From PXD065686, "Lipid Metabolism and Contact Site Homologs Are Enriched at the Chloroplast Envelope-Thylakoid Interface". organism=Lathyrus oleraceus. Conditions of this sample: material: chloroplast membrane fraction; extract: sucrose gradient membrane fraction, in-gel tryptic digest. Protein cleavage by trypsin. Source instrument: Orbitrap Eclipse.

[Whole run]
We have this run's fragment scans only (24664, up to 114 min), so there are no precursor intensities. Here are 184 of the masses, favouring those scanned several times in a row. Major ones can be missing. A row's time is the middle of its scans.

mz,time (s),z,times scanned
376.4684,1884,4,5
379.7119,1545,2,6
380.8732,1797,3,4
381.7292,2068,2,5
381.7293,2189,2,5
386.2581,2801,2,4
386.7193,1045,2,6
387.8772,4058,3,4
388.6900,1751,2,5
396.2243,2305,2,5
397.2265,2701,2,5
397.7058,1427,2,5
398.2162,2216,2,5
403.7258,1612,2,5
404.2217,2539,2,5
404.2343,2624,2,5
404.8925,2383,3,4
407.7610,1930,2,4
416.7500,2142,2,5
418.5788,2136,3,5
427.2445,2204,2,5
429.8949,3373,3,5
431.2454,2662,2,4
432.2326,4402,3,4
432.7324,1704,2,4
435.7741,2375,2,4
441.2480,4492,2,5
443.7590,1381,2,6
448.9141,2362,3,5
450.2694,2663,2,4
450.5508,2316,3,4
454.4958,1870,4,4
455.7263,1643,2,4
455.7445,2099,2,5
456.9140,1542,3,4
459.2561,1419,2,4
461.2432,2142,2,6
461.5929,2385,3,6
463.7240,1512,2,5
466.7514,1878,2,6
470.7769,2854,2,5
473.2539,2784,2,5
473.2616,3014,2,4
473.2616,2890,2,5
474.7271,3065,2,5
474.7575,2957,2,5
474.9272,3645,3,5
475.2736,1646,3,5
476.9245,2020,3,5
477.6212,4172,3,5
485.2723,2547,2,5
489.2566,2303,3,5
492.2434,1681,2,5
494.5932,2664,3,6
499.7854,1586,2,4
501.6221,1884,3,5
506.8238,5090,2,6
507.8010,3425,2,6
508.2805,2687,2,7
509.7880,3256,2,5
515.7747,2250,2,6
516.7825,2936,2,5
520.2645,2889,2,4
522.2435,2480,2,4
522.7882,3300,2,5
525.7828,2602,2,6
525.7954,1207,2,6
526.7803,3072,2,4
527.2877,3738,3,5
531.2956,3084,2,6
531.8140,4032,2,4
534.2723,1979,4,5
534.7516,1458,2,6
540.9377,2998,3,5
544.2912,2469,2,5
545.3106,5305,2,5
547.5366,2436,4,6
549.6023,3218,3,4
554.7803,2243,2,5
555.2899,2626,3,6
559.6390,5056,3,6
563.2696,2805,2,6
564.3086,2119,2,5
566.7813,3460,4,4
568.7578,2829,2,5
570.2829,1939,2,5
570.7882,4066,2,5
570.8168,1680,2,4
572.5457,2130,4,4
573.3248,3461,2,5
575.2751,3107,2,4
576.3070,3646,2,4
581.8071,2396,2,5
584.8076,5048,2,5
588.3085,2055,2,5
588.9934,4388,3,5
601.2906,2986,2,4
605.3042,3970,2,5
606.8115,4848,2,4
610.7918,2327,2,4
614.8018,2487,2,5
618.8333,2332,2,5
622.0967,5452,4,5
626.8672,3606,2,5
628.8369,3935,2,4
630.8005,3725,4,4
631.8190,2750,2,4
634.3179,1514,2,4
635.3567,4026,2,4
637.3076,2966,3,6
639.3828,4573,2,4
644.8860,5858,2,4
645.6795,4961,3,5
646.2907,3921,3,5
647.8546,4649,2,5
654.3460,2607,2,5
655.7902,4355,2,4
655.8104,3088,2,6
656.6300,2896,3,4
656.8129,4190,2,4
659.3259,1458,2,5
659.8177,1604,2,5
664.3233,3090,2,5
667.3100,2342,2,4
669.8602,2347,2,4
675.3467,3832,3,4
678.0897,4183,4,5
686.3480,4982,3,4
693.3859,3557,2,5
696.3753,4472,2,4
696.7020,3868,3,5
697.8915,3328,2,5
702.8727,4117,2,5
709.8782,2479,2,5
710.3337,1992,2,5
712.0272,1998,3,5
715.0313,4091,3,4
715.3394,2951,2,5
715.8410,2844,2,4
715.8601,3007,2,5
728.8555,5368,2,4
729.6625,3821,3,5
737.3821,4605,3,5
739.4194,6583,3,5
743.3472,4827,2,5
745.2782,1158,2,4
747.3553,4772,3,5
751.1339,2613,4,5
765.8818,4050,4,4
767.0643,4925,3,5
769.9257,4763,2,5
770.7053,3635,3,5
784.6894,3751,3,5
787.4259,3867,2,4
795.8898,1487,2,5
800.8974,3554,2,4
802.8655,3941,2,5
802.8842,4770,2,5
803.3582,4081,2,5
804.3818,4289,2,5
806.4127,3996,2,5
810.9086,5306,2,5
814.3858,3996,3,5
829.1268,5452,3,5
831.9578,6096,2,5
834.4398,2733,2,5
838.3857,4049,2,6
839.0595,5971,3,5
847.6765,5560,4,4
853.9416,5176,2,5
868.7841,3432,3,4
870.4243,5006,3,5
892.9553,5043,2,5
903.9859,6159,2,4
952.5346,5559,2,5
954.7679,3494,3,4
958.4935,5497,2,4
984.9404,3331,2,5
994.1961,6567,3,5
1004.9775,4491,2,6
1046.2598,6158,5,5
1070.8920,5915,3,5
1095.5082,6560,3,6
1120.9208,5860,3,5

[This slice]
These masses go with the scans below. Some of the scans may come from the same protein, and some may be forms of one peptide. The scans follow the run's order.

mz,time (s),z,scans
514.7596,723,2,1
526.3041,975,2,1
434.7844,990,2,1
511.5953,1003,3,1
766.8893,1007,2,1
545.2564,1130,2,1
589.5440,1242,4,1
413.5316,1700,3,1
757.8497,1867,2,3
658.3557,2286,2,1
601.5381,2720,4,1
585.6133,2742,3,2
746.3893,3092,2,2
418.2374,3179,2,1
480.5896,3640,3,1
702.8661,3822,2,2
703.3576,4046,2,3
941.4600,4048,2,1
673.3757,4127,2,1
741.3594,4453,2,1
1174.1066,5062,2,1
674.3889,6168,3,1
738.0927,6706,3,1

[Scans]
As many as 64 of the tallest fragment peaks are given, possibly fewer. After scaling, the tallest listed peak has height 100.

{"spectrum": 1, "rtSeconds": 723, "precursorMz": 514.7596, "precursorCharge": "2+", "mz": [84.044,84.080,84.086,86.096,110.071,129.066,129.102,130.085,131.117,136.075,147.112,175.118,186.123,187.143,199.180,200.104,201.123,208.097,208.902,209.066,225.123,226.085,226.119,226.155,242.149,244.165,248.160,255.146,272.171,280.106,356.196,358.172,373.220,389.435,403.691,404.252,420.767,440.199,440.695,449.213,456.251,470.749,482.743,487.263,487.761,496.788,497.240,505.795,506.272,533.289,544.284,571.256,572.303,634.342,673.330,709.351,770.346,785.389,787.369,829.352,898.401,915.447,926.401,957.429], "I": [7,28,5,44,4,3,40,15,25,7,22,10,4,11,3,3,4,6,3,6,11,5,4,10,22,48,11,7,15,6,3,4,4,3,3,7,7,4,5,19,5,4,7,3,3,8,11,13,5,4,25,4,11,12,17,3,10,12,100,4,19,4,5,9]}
Top candidate: LQNEGNTPR
ID confidence: 99%
Protein: indole-3-glycerol-phosphate synthase (KIW84_014981, A0A9D5BPV9)
Peak labels: imm. E-H2O (84.044) | imm. L/I (86.096) | y1 (175.118) | b2-NH3 (225.123) | b2 (242.149) | y2-NH3 (255.146) | y2 (272.171) | b3 (356.196) | y3 (373.220) | y8-H2O^2 (449.213) | y4 (487.263) | y5 (544.284) | y6 (673.330) | y7-NH3 (770.346) | y7 (787.369) | y8-NH3 (898.401)

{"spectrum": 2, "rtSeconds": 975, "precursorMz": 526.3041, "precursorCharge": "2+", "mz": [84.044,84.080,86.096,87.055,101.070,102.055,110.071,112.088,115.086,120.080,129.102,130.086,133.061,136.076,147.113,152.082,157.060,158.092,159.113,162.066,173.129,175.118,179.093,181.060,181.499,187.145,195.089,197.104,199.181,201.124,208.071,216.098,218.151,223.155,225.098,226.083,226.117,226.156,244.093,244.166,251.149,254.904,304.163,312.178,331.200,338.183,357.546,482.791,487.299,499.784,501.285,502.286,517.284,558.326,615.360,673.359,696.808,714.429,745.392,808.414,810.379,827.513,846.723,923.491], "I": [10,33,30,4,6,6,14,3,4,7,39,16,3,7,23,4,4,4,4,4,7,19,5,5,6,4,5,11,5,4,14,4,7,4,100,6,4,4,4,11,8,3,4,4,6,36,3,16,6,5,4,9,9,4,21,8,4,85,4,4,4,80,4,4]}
Top candidate: SHIVQQAIR
ID confidence: 99%
Protein: AIG1-type G domain-containing protein (KIW84_050072, A0A9D4WIU8)
Peak labels: imm. Q-NH3 (84.044) | imm. L/I (86.096) | imm. Q (101.070) | imm. H (110.071) | imm. R-NH3 (112.088) | y1-NH3 (158.092) | y1 (175.118) | a2 (197.104) | internal HI-CO (223.155) | b2 (225.098) | internal HI (251.149) | b3 (338.183) | y8^2 (482.791) | y4 (487.299) | y5 (615.360) | y6 (714.429) | y7 (827.513)

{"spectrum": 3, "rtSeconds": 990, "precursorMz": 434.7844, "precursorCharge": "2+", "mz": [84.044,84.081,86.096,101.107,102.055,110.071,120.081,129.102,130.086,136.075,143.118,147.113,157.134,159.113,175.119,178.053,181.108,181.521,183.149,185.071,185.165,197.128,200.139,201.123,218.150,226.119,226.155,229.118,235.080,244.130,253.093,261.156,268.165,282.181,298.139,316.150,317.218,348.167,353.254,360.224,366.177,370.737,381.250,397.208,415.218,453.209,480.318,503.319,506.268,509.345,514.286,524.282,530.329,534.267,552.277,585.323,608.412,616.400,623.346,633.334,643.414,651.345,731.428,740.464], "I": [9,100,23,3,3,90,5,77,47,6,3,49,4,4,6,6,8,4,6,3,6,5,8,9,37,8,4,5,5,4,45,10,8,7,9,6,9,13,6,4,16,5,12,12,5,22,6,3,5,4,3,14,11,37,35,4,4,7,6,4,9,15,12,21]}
Top candidate: KPLGLVNK
ID confidence: 99%
Protein: indole-3-glycerol-phosphate synthase (KIW84_014981, A0A9D5BPV9)
Peak labels: imm. K-NH3 (84.081) | imm. L/I (86.096) | a1 (101.107) | y1-H2O (129.102) | y1-NH3 (130.086) | y1 (147.113) | b2 (226.155) | y2-NH3 (244.130) | y2 (261.156) | internal PLG (268.165) | y3 (360.224) | y7^2 (370.737) | internal PLGL (381.250) | internal PLGLV (480.318) | b5 (509.345) | y5 (530.329) | b6 (608.412) | y6 (643.414) | y7 (740.464)
Further peaks fit a co-eluting peptide: HDLSVVAK, 2+, precursor 434.75. Ions: y2 (218.150) | b2 (253.093) | y3 (317.218) | b3 (366.177) | b4 (453.209) | y5 (503.319) | b5 (552.277) | y6 (616.400) | b6 (651.345) | y7 (731.428)

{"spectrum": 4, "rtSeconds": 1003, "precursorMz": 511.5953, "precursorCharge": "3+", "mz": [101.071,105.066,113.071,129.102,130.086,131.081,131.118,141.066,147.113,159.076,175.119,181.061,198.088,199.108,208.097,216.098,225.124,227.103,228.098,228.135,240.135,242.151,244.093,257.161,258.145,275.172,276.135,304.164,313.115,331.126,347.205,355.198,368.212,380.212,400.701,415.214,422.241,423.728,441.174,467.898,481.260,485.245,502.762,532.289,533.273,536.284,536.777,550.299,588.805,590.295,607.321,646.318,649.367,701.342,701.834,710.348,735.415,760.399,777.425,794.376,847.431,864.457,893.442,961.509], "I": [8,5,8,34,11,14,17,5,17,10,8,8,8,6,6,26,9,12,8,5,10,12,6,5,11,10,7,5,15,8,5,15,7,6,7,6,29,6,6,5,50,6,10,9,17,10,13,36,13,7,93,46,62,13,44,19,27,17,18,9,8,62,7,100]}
Top candidate: LQDSQPEKPYTAR
ID confidence: 99%
Protein: AIG1-type G domain-containing protein (KIW84_050072, A0A9D4WIU8)
Peak labels: imm. Q (101.071) | y1 (175.119) | internal SQ-H2O (198.088) | internal PE-CO (199.108) | internal SQ (216.098) | b2-NH3 (225.124) | internal PE (227.103) | internal EK-H2O (240.135) | b2 (242.151) | internal QD (244.093) | internal EK (258.145) | y5^2 (304.164) | internal QDS-H2O (313.115) | internal QDS (331.126) | y3 (347.205) | internal PEK (355.198) | y6^2 (368.212) | y7-H2O^2 (423.728) | y8^2 (481.260) | y9-H2O^2 (536.284) | y9-NH3^2 (536.777) | y10^2 (588.805) | y5-NH3 (590.295) | y5 (607.321) | y11^2 (646.318) | y12-H2O^2 (701.342) | y12-NH3^2 (701.834) | y12^2 (710.348) | y6 (735.415) | y7-NH3 (847.431) | y7 (864.457) | y8 (961.509)

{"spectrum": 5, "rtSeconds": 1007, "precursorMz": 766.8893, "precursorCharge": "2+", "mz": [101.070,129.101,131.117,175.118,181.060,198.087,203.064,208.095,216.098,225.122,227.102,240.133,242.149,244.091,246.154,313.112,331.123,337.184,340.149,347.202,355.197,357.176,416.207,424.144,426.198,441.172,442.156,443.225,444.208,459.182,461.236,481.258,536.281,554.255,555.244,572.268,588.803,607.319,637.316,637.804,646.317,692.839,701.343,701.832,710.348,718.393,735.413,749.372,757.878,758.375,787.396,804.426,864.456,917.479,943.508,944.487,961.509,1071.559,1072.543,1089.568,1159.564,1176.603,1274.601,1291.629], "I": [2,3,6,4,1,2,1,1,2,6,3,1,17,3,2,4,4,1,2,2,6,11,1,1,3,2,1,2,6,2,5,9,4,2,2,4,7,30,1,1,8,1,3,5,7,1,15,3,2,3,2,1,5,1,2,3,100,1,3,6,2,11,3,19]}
Same neutral mass as scan 4, at another charge and at about the same time. Recurring here: that scan's y5, y6, y7, y8, y8^2, y10^2, y11^2 and y12^2.
Top candidate: LQDSQPEKPYTAR
ID confidence: 99%
Protein: AIG1-type G domain-containing protein (KIW84_050072, A0A9D4WIU8)
Peak labels: imm. Q (101.070) | y1 (175.118) | internal SQ-H2O (198.087) | internal DS (203.064) | internal SQ (216.098) | b2-NH3 (225.122) | internal PE (227.102) | b2 (242.149) | internal QD (244.091) | y2 (246.154) | internal QDS-H2O (313.112) | internal QDS (331.123) | internal PEK-H2O (337.184) | b3-NH3 (340.149) | y3 (347.202) | internal PEK (355.197) | b3 (357.176) | b4-H2O (426.198) | b4 (444.208) | internal QDSQ (459.182) | y8^2 (481.258) | y9-H2O^2 (536.281) | b5-H2O (554.255) | b5-NH3 (555.244) | b5 (572.268) | y10^2 (588.803) | y5 (607.319) | y11-H2O^2 (637.316) | y11-NH3^2 (637.804) | y11^2 (646.317) | y12-H2O^2 (701.343) | y12-NH3^2 (701.832) | y12^2 (710.348) | y6-NH3 (718.393) | y6 (735.413) | p-H2O^2 (757.878) | p-NH3^2 (758.375) | y7 (864.456) | y8-H2O (943.508) | y8-NH3 (944.487) | y8 (961.509) | y9-H2O (1071.559) | y9-NH3 (1072.543) | y9 (1089.568) | y10-NH3 (1159.564) | y10 (1176.603) | y11-NH3 (1274.601) | y11 (1291.629)

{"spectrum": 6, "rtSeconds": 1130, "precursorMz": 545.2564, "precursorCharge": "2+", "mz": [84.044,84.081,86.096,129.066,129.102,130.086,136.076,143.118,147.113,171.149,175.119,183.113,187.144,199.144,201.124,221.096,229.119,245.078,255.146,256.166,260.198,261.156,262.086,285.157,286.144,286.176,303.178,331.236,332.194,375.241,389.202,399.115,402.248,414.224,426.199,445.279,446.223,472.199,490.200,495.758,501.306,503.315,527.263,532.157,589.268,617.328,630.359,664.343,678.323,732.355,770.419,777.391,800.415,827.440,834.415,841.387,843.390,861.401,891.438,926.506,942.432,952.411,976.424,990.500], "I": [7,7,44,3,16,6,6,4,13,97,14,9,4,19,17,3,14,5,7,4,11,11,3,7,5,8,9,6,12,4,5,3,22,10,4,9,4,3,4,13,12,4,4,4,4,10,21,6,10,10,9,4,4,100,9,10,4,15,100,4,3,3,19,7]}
Top candidate: IDEDGDIANK
ID confidence: 99%
Protein: Uncharacterized protein (KIW84_025088, A0A9D4YIJ1)
Peak labels: imm. E-H2O (84.044) | imm. K-NH3 (84.081) | imm. L/I (86.096) | y1-H2O (129.102) | y1-NH3 (130.086) | y1 (147.113) | a2 (201.124) | b2 (229.119) | y2 (261.156) | y3 (332.194) | y4 (445.279) | y6 (617.328) | y7 (732.355) | y8-H2O (843.390) | y8 (861.401) | y9 (976.424)
Further peaks fit a co-eluting peptide: VVGGM[+15.9949]EVVQR, 2+, precursor 545.29. Ions: y1 (175.119) | b2 (199.144) | b3 (256.166) | y2 (303.178) | y3 (402.248) | b6 (589.268) | y5 (630.359) | y6 (777.391) | y7 (834.415) | y8 (891.438)

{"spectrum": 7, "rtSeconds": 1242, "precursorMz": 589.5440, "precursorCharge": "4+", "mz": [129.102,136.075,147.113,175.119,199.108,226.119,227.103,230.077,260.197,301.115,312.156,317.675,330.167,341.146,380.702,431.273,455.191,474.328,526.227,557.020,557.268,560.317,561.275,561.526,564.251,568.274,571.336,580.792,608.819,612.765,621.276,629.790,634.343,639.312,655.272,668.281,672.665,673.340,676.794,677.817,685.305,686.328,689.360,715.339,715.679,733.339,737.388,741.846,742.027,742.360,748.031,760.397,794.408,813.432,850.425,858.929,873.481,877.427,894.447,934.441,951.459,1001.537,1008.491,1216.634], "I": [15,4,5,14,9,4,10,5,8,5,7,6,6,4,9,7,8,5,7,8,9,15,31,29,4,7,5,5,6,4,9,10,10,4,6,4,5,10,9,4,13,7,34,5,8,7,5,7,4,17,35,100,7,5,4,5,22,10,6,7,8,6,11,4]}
Top candidate: IPENNAENKETNQIAEEQKR
ID confidence: 99%
Protein: AIG1-type G domain-containing protein (KIW84_050072, A0A9D4WIU8)
Peak labels: y1 (175.119) | internal PE-CO (199.108) | internal PE (227.103) | internal PEN (341.146) | y6^2 (380.702) | y3 (431.273) | internal PENN (455.191) | internal PENNA (526.227) | y4 (560.317) | y19^4 (561.275) | y19^4 M+1 (561.526) | b5 (568.274) | y10^2 (608.819) | b6 (639.312) | internal PENNAE (655.272) | y17^3 (672.665) | y11^2 (673.340) | b12^2 (677.817) | y5 (689.360) | y18^3 (715.679) | b13-NH3^2 (733.339) | y12^2 (737.388) | b13^2 (741.846) | y19^3 (748.031) | y6 (760.397) | y13^2 (794.408) | y14-NH3^2 (850.425) | y14^2 (858.929) | y7 (873.481) | y15^2 (894.447) | y8 (1001.537) | y17^2 (1008.491) | y10 (1216.634)

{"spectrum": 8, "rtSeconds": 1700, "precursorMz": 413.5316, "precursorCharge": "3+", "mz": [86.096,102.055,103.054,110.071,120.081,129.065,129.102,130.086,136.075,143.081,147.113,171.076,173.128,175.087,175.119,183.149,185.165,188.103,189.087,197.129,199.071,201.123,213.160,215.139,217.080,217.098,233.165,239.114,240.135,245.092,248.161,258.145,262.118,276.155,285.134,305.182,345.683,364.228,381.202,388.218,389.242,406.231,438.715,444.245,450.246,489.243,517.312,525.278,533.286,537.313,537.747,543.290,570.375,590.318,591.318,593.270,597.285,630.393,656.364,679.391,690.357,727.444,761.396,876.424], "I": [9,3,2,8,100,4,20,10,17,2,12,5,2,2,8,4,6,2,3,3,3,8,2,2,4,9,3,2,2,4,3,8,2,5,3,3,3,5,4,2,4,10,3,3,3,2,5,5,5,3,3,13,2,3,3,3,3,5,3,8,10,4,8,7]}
Top candidate: FNTDAFHTGTK
ID confidence: 99%
Protein: AIG1-type G domain-containing protein (KIW84_050072, A0A9D4WIU8)
Peak labels: imm. H (110.071) | imm. F (120.081) | y1-H2O (129.102) | y1-NH3 (130.086) | y1 (147.113) | internal HT (239.114) | b2-NH3 (245.092) | y2 (248.161) | b2 (262.118) | internal FH (285.134) | y3 (305.182) | y6^2 (345.683) | y7^2 (381.202) | y4-H2O (388.218) | y4 (406.231) | y8^2 (438.715) | y9^2 (489.243) | y5-H2O (525.278) | y10-NH3^2 (537.747) | y5 (543.290) | y6 (690.357) | y7 (761.396) | y8 (876.424)

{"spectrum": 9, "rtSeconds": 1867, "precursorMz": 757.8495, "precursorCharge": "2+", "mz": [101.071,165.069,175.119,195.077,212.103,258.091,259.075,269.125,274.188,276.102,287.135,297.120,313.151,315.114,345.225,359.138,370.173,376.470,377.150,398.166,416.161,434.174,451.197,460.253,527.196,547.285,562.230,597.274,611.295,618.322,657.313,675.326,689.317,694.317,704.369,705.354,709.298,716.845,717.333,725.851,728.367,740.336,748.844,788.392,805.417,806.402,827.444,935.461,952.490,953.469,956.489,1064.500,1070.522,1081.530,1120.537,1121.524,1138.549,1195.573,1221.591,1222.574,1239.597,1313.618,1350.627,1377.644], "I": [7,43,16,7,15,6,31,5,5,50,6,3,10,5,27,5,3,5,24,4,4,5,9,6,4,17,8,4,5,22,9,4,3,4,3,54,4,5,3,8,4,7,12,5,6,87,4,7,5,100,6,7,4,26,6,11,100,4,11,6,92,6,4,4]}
Top candidate: no peptide assigned

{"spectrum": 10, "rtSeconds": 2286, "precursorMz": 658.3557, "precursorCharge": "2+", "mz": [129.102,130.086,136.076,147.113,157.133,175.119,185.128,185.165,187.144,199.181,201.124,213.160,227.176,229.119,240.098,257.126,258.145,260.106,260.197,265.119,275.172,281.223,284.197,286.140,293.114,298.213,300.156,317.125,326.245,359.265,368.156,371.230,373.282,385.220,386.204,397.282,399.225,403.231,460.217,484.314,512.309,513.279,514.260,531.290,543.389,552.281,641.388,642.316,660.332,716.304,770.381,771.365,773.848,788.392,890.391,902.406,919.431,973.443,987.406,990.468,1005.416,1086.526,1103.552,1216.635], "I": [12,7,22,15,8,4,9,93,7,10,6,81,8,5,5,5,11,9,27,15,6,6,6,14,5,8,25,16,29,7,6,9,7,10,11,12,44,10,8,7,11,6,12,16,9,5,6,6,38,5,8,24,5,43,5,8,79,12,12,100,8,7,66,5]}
Top candidate: VLLAMQEQQQK
ID confidence: 99%
Protein: Transmembrane protein (KIW84_071498, A0A9D4ZTS6)
Peak labels: y1-H2O (129.102) | y1-NH3 (130.086) | y1 (147.113) | internal LA-CO (157.133) | internal LA (185.128) | a2 (185.165) | internal LL-CO (199.181) | b2 (213.160) | internal LL (227.176) | internal QQ (257.126) | y2-NH3 (258.145) | internal MQ (260.106) | y2 (275.172) | internal LLA (298.213) | b3 (326.245) | y3-H2O (385.220) | y3-NH3 (386.204) | b4 (397.282) | y3 (403.231) | y7^2 (460.217) | y4-H2O (513.279) | y4-NH3 (514.260) | y4 (531.290) | y9^2 (552.281) | y5-H2O (642.316) | y5 (660.332) | y6-H2O (770.381) | y6-NH3 (771.365) | y6 (788.392) | y7-NH3 (902.406) | y7 (919.431) | y8-NH3 (973.443) | y8 (990.468) | y9-NH3 (1086.526) | y9 (1103.552) | y10 (1216.635)

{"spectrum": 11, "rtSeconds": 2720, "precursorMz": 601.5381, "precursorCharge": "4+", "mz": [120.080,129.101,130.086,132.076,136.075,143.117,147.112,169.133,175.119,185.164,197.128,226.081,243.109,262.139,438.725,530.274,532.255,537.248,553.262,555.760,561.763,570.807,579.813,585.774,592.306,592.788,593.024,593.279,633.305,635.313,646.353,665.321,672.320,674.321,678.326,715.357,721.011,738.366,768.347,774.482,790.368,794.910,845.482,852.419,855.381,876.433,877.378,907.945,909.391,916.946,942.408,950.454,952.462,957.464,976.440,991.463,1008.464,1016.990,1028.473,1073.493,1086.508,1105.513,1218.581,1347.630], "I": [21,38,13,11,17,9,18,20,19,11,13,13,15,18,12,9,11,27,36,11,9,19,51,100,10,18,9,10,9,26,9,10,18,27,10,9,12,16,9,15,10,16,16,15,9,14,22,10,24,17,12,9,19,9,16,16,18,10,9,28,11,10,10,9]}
Top candidate: NQGAEAEDLKEGGLDTELRDDK
ID confidence: 99%
Protein: AIG1-type G domain-containing protein (KIW84_050072, A0A9D4WIU8)
Peak labels: y1-H2O (129.101) | y1-NH3 (130.086) | y1 (147.112) | b2-NH3 (226.081) | b2 (243.109) | y2 (262.139) | y7^2 (438.725) | y14^3 (530.274) | b11^2 (593.279) | y17^3 (635.313) | y5 (646.353) | y12-H2O^2 (665.321) | y12^2 (674.321) | y18^3 (678.326) | y20^3 (721.011) | y13^2 (738.366) | y14^2 (794.910) | y15^2 (852.419) | y7 (876.433) | y16-H2O^2 (907.945) | y16^2 (916.946) | y17^2 (952.462) | y8 (991.463) | y18-NH3^2 (1008.464) | y18^2 (1016.990) | y11 (1218.581) | y12 (1347.630)

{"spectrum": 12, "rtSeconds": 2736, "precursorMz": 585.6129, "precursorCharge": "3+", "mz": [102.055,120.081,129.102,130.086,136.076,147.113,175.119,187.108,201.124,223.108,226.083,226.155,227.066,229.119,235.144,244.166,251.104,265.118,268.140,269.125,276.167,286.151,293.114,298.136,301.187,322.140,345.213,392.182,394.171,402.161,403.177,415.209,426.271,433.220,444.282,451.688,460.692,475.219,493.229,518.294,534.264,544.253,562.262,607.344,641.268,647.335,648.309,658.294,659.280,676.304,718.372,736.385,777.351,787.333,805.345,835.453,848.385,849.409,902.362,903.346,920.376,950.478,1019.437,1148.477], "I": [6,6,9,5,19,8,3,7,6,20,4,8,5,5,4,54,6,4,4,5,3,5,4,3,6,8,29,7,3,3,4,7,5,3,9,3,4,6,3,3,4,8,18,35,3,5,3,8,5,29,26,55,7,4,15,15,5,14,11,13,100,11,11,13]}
Top candidate: ERFENEDVEYVTPK
ID confidence: 99%
Protein: AIG1-type G domain-containing protein (KIW84_050072, A0A9D4WIU8)
Peak labels: a1 (102.055) | imm. F (120.081) | y1-H2O (129.102) | y1-NH3 (130.086) | imm. Y (136.076) | y1 (147.113) | internal VT (201.124) | y2-H2O (226.155) | internal VE (229.119) | y2 (244.166) | internal EY-CO (265.118) | b2-H2O (268.140) | b2-NH3 (269.125) | b2 (286.151) | internal EY (293.114) | y3 (345.213) | internal VEY (392.182) | b6-H2O^2 (394.171) | b6^2 (403.177) | b3-H2O (415.209) | y4-H2O (426.271) | b3 (433.220) | y4 (444.282) | b7-H2O^2 (451.688) | b7^2 (460.692) | internal EYVT (493.229) | a4 (534.264) | b4-H2O (544.253) | b4 (562.262) | y5 (607.344) | a5 (648.309) | b5-H2O (658.294) | b5-NH3 (659.280) | b5 (676.304) | y6-H2O (718.372) | y6 (736.385) | a6 (777.351) | b6-H2O (787.333) | b6 (805.345) | y7 (835.453) | b7-H2O (902.362) | b7-NH3 (903.346) | b7 (920.376) | y8 (950.478) | b8 (1019.437) | b9 (1148.477)

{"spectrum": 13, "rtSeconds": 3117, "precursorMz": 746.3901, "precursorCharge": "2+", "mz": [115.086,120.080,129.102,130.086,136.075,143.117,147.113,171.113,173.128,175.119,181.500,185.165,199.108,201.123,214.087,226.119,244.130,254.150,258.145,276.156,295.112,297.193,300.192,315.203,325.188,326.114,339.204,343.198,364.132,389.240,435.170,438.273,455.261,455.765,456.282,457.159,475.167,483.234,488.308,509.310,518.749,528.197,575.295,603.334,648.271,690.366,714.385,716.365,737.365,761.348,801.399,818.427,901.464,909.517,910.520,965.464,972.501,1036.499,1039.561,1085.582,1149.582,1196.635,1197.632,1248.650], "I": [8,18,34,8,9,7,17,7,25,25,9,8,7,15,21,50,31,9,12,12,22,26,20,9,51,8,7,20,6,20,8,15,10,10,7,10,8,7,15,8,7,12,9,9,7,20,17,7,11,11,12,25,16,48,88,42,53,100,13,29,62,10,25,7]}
Top candidate: AATVLAM[+15.9949]QSDVLEK
ID confidence: 99%
Protein: Transmembrane protein (KIW84_071498, A0A9D4ZTS6)
Peak labels: a2 (115.086) | y1-H2O (129.102) | y1-NH3 (130.086) | y1 (147.113) | internal TV-CO (173.128) | internal TV (201.123) | b3-H2O (226.119) | b3 (244.130) | y2-H2O (258.145) | y2 (276.156) | a4 (315.203) | b4-H2O (325.188) | b4 (343.198) | y3 (389.240) | b5-H2O (438.273) | b5 (456.282) | y8^2 (483.234) | y4 (488.308) | b6-H2O (509.310) | y9^2 (518.749) | y10^2 (575.295) | y5 (603.334) | y6 (690.366) | y7-NH3 (801.399) | y7 (818.427) | y8-CH4SO (901.464) | y8 (965.464) | y9-CH4SO (972.501) | y9 (1036.499) | y10-CH4SO (1085.582) | y10 (1149.582) | y11 (1248.650)

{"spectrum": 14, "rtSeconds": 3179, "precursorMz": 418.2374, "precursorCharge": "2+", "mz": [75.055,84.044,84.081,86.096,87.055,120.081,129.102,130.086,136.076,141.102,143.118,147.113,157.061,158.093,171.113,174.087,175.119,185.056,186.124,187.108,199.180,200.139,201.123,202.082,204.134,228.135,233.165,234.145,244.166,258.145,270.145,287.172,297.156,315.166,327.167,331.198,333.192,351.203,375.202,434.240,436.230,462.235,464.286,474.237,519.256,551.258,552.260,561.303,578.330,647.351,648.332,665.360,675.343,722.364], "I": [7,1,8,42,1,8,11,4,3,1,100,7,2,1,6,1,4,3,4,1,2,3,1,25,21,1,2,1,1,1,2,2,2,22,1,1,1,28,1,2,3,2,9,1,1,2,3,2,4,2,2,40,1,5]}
Top candidate: GISNLFGK
ID confidence: 99%
Protein: indole-3-glycerol-phosphate synthase (KIW84_014981, A0A9D5BPV9)
Peak labels: imm. K-NH3 (84.081) | imm. L/I (86.096) | imm. N (87.055) | imm. F (120.081) | y1-H2O (129.102) | y1-NH3 (130.086) | a2 (143.118) | y1 (147.113) | b2 (171.113) | internal SN-CO (174.087) | y2-H2O (186.124) | y2-NH3 (187.108) | internal NL-CO (200.139) | internal IS (201.123) | internal SN (202.082) | y2 (204.134) | internal NL (228.135) | b3 (258.145) | internal ISN-H2O (297.156) | internal ISN (315.166) | y3-H2O (333.192) | y3 (351.203) | internal NLF (375.202) | internal SNLF (462.235) | y4 (464.286) | y5-NH3 (561.303) | y5 (578.330) | y6-H2O (647.351) | y6-NH3 (648.332) | y6 (665.360)

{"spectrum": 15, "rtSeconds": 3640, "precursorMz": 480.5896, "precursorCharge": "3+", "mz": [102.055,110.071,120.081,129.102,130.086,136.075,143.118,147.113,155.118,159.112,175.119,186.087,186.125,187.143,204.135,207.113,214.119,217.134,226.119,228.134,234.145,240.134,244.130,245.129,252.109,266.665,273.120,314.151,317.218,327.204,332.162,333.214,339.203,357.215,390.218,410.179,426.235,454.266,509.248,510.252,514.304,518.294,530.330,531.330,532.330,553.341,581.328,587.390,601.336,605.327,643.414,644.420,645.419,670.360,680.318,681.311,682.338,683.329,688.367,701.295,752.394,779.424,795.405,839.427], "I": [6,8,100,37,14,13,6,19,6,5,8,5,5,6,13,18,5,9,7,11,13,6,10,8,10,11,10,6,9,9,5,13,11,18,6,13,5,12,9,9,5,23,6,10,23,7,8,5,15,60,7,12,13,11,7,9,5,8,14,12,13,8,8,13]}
Top candidate: DKIPFSFSGQVSK
ID confidence: 99%
Protein: AIG1-type G domain-containing protein (KIW84_050072, A0A9D4WIU8)
Peak labels: imm. F (120.081) | y1-H2O (129.102) | y1-NH3 (130.086) | y1 (147.113) | internal GQ (186.087) | internal PF-CO (217.134) | b2-H2O (226.119) | internal QV (228.134) | y2 (234.145) | b2 (244.130) | internal PF (245.129) | internal SGQ (273.120) | internal PFS-H2O (314.151) | internal PFS (332.162) | y3 (333.214) | b3-H2O (339.203) | b3 (357.215) | b4 (454.266) | y5 (518.294) | b5 (601.336) | y6 (605.327) | b6-H2O (670.360) | b6 (688.367) | y7 (752.394) | y8 (839.427)
Further peaks fit a co-eluting peptide: HNSAVNGLINVIGK, 3+, precursor 479.27. Ions: y2 (204.135) | b2 (252.109) | y3 (317.218) | b4 (410.179) | b5 (509.248) | y5 (530.330) | y6 (643.414)

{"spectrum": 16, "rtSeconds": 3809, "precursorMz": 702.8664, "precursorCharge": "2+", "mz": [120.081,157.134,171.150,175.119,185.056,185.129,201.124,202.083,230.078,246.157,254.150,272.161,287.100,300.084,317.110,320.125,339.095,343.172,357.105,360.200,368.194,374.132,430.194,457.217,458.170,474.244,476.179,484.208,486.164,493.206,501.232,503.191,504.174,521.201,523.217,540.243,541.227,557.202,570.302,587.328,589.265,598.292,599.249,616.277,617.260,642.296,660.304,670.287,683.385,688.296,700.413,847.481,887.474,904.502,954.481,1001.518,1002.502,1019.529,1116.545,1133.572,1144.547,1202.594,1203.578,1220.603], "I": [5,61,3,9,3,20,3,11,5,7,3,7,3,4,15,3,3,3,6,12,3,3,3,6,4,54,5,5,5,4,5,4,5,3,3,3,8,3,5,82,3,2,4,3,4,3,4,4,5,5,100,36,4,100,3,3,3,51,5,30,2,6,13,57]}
Top candidate: ALSNDGFLLNNAR
ID confidence: 99%
Protein: DUF1990 domain-containing protein (KIW84_043125, A0A9D5AU14)
Peak labels: imm. F (120.081) | a2 (157.134) | y1 (175.119) | b2 (185.129) | internal LS (201.124) | internal SN (202.083) | internal ND (230.078) | y2 (246.157) | b3-H2O (254.150) | b3 (272.161) | internal NDG (287.100) | internal SND (317.110) | internal DGF (320.125) | y3-NH3 (343.172) | y3 (360.200) | b4-H2O (368.194) | internal SNDG (374.132) | internal LSND (430.194) | y4-NH3 (457.217) | y4 (474.244) | b5-NH3 (484.208) | b5 (501.232) | b6-H2O (540.243) | b6-NH3 (541.227) | y5-NH3 (570.302) | y5 (587.328) | y6-NH3 (683.385) | b7-NH3 (688.296) | y6 (700.413) | y7 (847.481) | y8-NH3 (887.474) | y8 (904.502) | y9-H2O (1001.518) | y9-NH3 (1002.502) | y9 (1019.529) | y10-NH3 (1116.545) | y10 (1133.572) | y11-H2O (1202.594) | y11-NH3 (1203.578) | y11 (1220.603)

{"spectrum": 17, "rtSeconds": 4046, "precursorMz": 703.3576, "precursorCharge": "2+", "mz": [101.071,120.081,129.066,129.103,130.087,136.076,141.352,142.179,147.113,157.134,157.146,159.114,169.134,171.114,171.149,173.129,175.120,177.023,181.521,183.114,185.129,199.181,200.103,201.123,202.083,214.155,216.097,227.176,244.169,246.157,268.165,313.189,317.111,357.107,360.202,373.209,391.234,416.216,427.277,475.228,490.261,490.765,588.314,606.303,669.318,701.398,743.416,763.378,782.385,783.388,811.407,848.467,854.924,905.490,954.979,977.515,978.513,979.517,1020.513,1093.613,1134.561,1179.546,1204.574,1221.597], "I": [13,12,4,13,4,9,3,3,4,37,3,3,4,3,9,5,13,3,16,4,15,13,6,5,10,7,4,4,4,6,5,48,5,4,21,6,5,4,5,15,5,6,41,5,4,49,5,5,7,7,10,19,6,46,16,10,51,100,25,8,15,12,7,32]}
Against scan 16, this peptide measures about 0.98 Da heavier. Recurring here: scan 16's b2, y1, y2 and y3. Moved by the same mass: that scan's y4 to 475.228, y5 to 588.314, y6 to 701.398, y7 to 848.467, y8 to 905.490.
Top candidate: ALSNDGFLLN[+0.9840]NAR
ID confidence: 98%
Protein: DUF1990 domain-containing protein (KIW84_043125, A0A9D5AU14)
Peak labels: imm. F (120.081) | a2 (157.134) | internal LS-CO (173.129) | y1 (175.120) | internal LS-H2O (183.114) | b2 (185.129) | internal LL-CO (199.181) | internal LS (201.123) | internal SN (202.083) | internal LL (227.176) | a3 (244.169) | y2 (246.157) | internal SND (317.111) | y3 (360.202) | y4 (475.228) | y5 (588.314) | y6 (701.398) | y7 (848.467) | y8 (905.490) | y9 (1020.513) | y10 (1134.561) | y11-NH3 (1204.574) | y11 (1221.597)

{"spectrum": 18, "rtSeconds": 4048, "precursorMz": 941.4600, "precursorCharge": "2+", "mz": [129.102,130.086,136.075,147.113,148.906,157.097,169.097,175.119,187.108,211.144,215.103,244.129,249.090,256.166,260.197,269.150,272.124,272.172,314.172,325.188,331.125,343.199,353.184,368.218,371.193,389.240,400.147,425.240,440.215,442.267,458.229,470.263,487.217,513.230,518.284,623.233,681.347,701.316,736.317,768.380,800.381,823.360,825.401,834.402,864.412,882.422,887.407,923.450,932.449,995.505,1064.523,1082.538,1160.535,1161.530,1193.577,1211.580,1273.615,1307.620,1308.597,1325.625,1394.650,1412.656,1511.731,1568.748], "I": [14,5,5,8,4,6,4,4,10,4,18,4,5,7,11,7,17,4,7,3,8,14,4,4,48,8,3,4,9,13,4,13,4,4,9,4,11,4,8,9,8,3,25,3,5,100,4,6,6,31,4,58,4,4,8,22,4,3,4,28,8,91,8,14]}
Top candidate: VDVGVSNESIGGSYEELK
ID confidence: 99%
Protein: AIG1-type G domain-containing protein (KIW84_050072, A0A9D4WIU8)
Peak labels: y1-H2O (129.102) | y1-NH3 (130.086) | imm. Y (136.075) | y1 (147.113) | internal VG (157.097) | a2 (187.108) | b2 (215.103) | internal GVS (244.129) | internal VGV (256.166) | y2 (260.197) | internal DVG (272.124) | b3 (314.172) | internal SNE (331.125) | a4 (343.199) | b4-H2O (353.184) | b4 (371.193) | y3 (389.240) | a5 (442.267) | b5 (470.263) | y4 (518.284) | y5 (681.347) | y6 (768.380) | b8 (800.381) | y7 (825.401) | y8-H2O (864.412) | y8 (882.422) | b9 (887.407) | p-H2O^2 (932.449) | y9 (995.505) | y10-H2O (1064.523) | y10 (1082.538) | y11-H2O (1193.577) | y11 (1211.580) | y12-H2O (1307.620) | y12-NH3 (1308.597) | y12 (1325.625) | y13-H2O (1394.650) | y13 (1412.656) | y14 (1511.731) | y15 (1568.748)

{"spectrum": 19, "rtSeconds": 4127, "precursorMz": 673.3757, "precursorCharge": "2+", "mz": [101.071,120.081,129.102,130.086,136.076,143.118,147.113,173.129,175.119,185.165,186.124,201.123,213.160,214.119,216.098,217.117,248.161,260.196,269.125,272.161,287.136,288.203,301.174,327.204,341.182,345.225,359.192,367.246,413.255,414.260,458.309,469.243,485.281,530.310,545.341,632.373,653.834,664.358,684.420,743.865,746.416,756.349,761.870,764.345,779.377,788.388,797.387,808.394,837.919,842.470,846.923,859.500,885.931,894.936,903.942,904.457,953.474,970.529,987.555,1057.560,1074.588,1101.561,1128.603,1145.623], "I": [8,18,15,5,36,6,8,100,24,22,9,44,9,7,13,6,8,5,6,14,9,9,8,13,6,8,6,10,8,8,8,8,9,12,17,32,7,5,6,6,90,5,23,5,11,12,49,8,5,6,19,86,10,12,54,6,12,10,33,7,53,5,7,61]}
Top candidate: SIASQLNSSGLLR
ID confidence: 99%
Protein: Succinate-semialdehyde dehydrogenase (KIW84_010327, A0A9D4YJN2)
Peak labels: imm. Q (101.071) | a2 (173.129) | y1 (175.119) | b2 (201.123) | internal SQ (216.098) | internal ASQ-H2O (269.125) | b3 (272.161) | internal ASQ (287.136) | y2 (288.203) | b4-H2O (341.182) | b4 (359.192) | y4 (458.309) | b5-H2O (469.243) | y9-H2O^2 (485.281) | y5 (545.341) | y6 (632.373) | y7 (746.416) | y8-NH3 (842.470) | y8 (859.500) | y9-NH3 (970.529) | y9 (987.555) | y10-NH3 (1057.560) | y10 (1074.588) | y11-NH3 (1128.603) | y11 (1145.623)

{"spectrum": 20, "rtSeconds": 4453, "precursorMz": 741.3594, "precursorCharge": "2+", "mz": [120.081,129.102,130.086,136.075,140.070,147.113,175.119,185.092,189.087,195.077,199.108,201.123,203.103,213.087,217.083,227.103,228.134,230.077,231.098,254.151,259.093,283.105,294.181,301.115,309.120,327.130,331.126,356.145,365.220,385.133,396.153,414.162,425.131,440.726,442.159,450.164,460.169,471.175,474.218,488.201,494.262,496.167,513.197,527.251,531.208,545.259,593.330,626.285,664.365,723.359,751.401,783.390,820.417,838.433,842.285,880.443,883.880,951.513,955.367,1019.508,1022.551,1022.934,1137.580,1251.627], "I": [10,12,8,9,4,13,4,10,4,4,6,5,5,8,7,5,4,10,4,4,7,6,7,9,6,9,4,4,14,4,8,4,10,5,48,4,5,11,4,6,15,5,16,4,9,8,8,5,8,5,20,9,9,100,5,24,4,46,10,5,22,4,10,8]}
Top candidate: ETNDAISSAVEAFK
ID confidence: 99%
Protein: Succinate-semialdehyde dehydrogenase (KIW84_010327, A0A9D4YJN2)
Peak labels: imm. F (120.081) | y1-H2O (129.102) | y1-NH3 (130.086) | y1 (147.113) | internal IS (201.123) | a2 (203.103) | b2-H2O (213.087) | internal ND (230.077) | b2 (231.098) | y2 (294.181) | internal NDA (301.115) | b3-H2O (327.130) | internal TND (331.126) | y3 (365.220) | b4-H2O (442.159) | b4 (460.169) | y4 (494.262) | b5-H2O (513.197) | b5 (531.208) | y5 (593.330) | b6-H2O (626.285) | y6 (664.365) | y7 (751.401) | y8-H2O (820.417) | y8 (838.433) | y9 (951.513) | y10 (1022.551) | y11 (1137.580) | y12 (1251.627)

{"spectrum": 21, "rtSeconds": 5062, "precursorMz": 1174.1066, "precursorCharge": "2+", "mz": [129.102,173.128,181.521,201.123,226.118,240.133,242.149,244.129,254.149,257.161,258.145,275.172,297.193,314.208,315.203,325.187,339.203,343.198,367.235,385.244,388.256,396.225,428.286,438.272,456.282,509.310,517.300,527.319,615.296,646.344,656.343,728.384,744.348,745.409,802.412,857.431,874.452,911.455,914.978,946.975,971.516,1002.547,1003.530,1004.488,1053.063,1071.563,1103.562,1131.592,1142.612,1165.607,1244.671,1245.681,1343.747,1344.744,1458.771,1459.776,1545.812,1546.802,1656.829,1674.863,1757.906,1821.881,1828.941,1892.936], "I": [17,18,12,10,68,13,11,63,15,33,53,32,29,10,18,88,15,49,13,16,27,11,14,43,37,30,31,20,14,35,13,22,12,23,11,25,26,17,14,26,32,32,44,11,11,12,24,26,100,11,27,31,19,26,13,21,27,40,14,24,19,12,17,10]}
Compared with scan 13, the neutral mass is about 855.43 Da heavier. Recurring here: that scan's b3, b4 and b5. Shifted by that mass: that scan's y1 to 1002.547 (y8 here), y2 to 1131.592 (y9 here), y3 to 1244.671 (y10 here), y4 to 1343.747 (y11 here), y5 to 1458.771 (y12 here).
Top candidate: AATVLAM[+15.9949]QSDVLEKEVEEIQK
ID confidence: 99%
Protein: Transmembrane protein (KIW84_071498, A0A9D4ZTS6)
Peak labels: y1-H2O (129.102) | internal TV-CO (173.128) | internal TV (201.123) | b3-H2O (226.118) | internal IQ (242.149) | b3 (244.129) | y2-H2O (257.161) | y2-NH3 (258.145) | y2 (275.172) | internal TVL (314.208) | a4 (315.203) | b4-H2O (325.187) | b4 (343.198) | internal ATVL (385.244) | y3 (388.256) | a5 (428.286) | b5-H2O (438.272) | b5 (456.282) | b6-H2O (509.310) | y4 (517.300) | b6 (527.319) | y5 (646.344) | b7-H2O (656.343) | y6-NH3 (728.384) | y6 (745.409) | b8 (802.412) | y7-NH3 (857.431) | y7 (874.452) | y8 (1002.547) | y9 (1131.592) | y10 (1244.671) | y10 M+1 (1245.681) | y11 (1343.747) | y11 M+1 (1344.744) | y12 (1458.771) | y12 M+1 (1459.776) | y13 (1545.812) | y14-NH3 (1656.829)

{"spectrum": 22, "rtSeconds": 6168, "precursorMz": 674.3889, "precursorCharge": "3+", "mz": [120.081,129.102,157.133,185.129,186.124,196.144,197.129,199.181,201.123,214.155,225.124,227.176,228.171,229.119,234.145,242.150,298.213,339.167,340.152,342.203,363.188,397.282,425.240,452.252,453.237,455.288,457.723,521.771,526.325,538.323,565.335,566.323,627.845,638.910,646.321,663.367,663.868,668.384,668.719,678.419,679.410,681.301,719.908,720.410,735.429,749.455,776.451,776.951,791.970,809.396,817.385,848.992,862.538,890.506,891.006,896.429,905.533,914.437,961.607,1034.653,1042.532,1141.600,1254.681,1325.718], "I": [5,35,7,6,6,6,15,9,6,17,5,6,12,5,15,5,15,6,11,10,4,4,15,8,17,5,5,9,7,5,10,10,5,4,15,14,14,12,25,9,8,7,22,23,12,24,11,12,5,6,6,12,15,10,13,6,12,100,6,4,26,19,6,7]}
Top candidate: QLDLILAIVKPGNPWESK
ID confidence: 99%
Protein: Transmembrane protein (KIW84_071498, A0A9D4ZTS6)
Peak labels: y1-H2O (129.102) | internal LA-CO (157.133) | internal LA (185.129) | internal LI-CO (199.181) | internal LD-CO (201.123) | a2 (214.155) | b2-NH3 (225.124) | internal LI (227.176) | internal VK (228.171) | internal LD (229.119) | y2 (234.145) | b2 (242.150) | internal ILA (298.213) | b3-H2O (339.167) | b3-NH3 (340.152) | internal LDL (342.203) | y3 (363.188) | internal LAIV (397.282) | b4-H2O (452.252) | b4-NH3 (453.237) | internal LDLI (455.288) | y8^2 (457.723) | y9^2 (521.771) | b5-H2O (565.335) | b5-NH3 (566.323) | y11^2 (627.845) | y5 (646.321) | y12^2 (663.367) | y12^2 M+1 (663.868) | p-H2O^3 (668.384) | p-H2O^3 M+1 (668.719) | b6-H2O (678.419) | b6-NH3 (679.410) | internal PGNPWE (681.301) | y13^2 (719.908) | y13^2 M+1 (720.410) | b7-H2O (749.455) | y14^2 (776.451) | y14^2 M+1 (776.951) | y7 (817.385) | b8-H2O (862.538) | y16^2 (890.506) | y16^2 M+1 (891.006) | y8-H2O (896.429) | y8 (914.437) | b9-H2O (961.607) | y9 (1042.532) | y10 (1141.600) | y11 (1254.681) | y12 (1325.718)

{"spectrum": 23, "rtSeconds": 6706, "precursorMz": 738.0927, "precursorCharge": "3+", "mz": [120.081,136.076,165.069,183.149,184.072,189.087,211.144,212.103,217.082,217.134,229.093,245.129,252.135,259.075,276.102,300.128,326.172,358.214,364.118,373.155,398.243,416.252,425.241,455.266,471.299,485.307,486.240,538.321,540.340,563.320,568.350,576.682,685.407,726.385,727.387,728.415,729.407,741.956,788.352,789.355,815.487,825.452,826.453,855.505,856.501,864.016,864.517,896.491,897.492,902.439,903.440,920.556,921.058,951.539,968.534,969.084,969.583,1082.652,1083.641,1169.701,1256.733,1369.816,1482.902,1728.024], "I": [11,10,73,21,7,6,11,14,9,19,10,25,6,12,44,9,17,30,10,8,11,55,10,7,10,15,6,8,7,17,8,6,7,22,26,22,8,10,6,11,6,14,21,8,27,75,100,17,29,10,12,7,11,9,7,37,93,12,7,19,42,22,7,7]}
Top candidate: M[+15.9949]QPLPFLLSSLLQSRPQLK
ID confidence: 99%
Protein: AIG1-type G domain-containing protein (KIW84_050072, A0A9D4WIU8)
Peak labels: imm. F (120.081) | b2-CH4SO (212.103) | b2-NH3 (259.075) | b2 (276.102) | internal LPF (358.214) | b3 (373.155) | internal PLPF (455.266) | internal LPFL (471.299) | y4 (485.307) | b4 (486.240) | internal PLPFL (568.350) | y12^2 (685.407) | y13^2 (741.956) | y14^2 (815.487) | y15-NH3^2 (855.505) | y7 (856.501) | y15^2 (864.016) | y15^2 M+1 (864.517) | y16^2 (920.556) | y16^2 M+1 (921.058) | y17^2 (969.084) | y8 (969.583) | y10 (1169.701) | y11 (1256.733) | y12 (1369.816) | y13 (1482.902)
Further peaks fit a co-eluting peptide: SEM[+15.9949]PLDVLINNAAVYFPTAK, 3+, precursor 737.05. Ions: b2 (217.082) | b3 (364.118) | y4 (416.252) | y5 (563.320) | y6 (726.385) | b7 (788.352) | y7 (825.452) | y8 (896.491)

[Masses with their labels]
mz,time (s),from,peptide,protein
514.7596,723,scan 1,LQNEGNTPR,indole-3-glycerol-phosphate synthase (A0A9D5BPV9)
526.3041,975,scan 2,SHIVQQAIR,AIG1-type G domain-containing protein (A0A9D4WIU8)
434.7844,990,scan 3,KPLGLVNK,indole-3-glycerol-phosphate synthase (A0A9D5BPV9)
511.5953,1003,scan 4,LQDSQPEKPYTAR,AIG1-type G domain-containing protein (A0A9D4WIU8)
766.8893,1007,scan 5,LQDSQPEKPYTAR,AIG1-type G domain-containing protein (A0A9D4WIU8)
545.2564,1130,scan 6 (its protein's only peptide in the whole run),IDEDGDIANK,Uncharacterized protein (A0A9D4YIJ1) (rests on one peptide)
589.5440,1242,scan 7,IPENNAENKETNQIAEEQKR,AIG1-type G domain-containing protein (A0A9D4WIU8)
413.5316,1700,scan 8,FNTDAFHTGTK,AIG1-type G domain-containing protein (A0A9D4WIU8)
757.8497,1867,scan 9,unlabelled,-
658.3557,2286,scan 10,VLLAMQEQQQK,Transmembrane protein (A0A9D4ZTS6)
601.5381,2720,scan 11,NQGAEAEDLKEGGLDTELRDDK,AIG1-type G domain-containing protein (A0A9D4WIU8)
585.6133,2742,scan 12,ERFENEDVEYVTPK,AIG1-type G domain-containing protein (A0A9D4WIU8)
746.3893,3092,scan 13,AATVLAM[+15.9949]QSDVLEK,Transmembrane protein (A0A9D4ZTS6)
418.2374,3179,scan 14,GISNLFGK,indole-3-glycerol-phosphate synthase (A0A9D5BPV9)
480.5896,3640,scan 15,DKIPFSFSGQVSK,AIG1-type G domain-containing protein (A0A9D4WIU8)
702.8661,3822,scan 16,ALSNDGFLLNNAR,DUF1990 domain-containing protein (A0A9D5AU14)
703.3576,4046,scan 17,ALSNDGFLLN[+0.9840]NAR,DUF1990 domain-containing protein (A0A9D5AU14)
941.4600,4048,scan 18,VDVGVSNESIGGSYEELK,AIG1-type G domain-containing protein (A0A9D4WIU8)
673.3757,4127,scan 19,SIASQLNSSGLLR,Succinate-semialdehyde dehydrogenase (A0A9D4YJN2)
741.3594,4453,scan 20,ETNDAISSAVEAFK,Succinate-semialdehyde dehydrogenase (A0A9D4YJN2)
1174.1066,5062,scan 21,AATVLAM[+15.9949]QSDVLEKEVEEIQK,Transmembrane protein (A0A9D4ZTS6)
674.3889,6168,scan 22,QLDLILAIVKPGNPWESK,Transmembrane protein (A0A9D4ZTS6)
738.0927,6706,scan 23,M[+15.9949]QPLPFLLSSLLQSRPQLK,AIG1-type G domain-containing protein (A0A9D4WIU8)

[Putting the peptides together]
- Scans 1, 3 and 14: 3 peptides of indole-3-glycerol-phosphate synthase (KIW84_014981, A0A9D5BPV9). These scans cover residues 107-115, 136-143 and 378-385 of its 389 residues.
- Scans 2, 4, 5, 7, 8, 11, 12, 15, 18 and 23: 9 peptides of AIG1-type G domain-containing protein (KIW84_050072, A0A9D4WIU8). These scans cover residues 14-31, 117-130, 190-211, 369-388, 552-562, 677-685, 745-757, 760-778 and 946-958 of its 1158 residues.
- Scans 10, 13, 21 and 22: 4 peptides of Transmembrane protein (KIW84_071498, A0A9D4ZTS6). These scans cover residues 201-250 of its 262 residues.
- Scans 19 and 20: 2 peptides of Succinate-semialdehyde dehydrogenase (KIW84_010327, A0A9D4YJN2). These scans cover residues 87-99 and 138-151 of its 575 residues.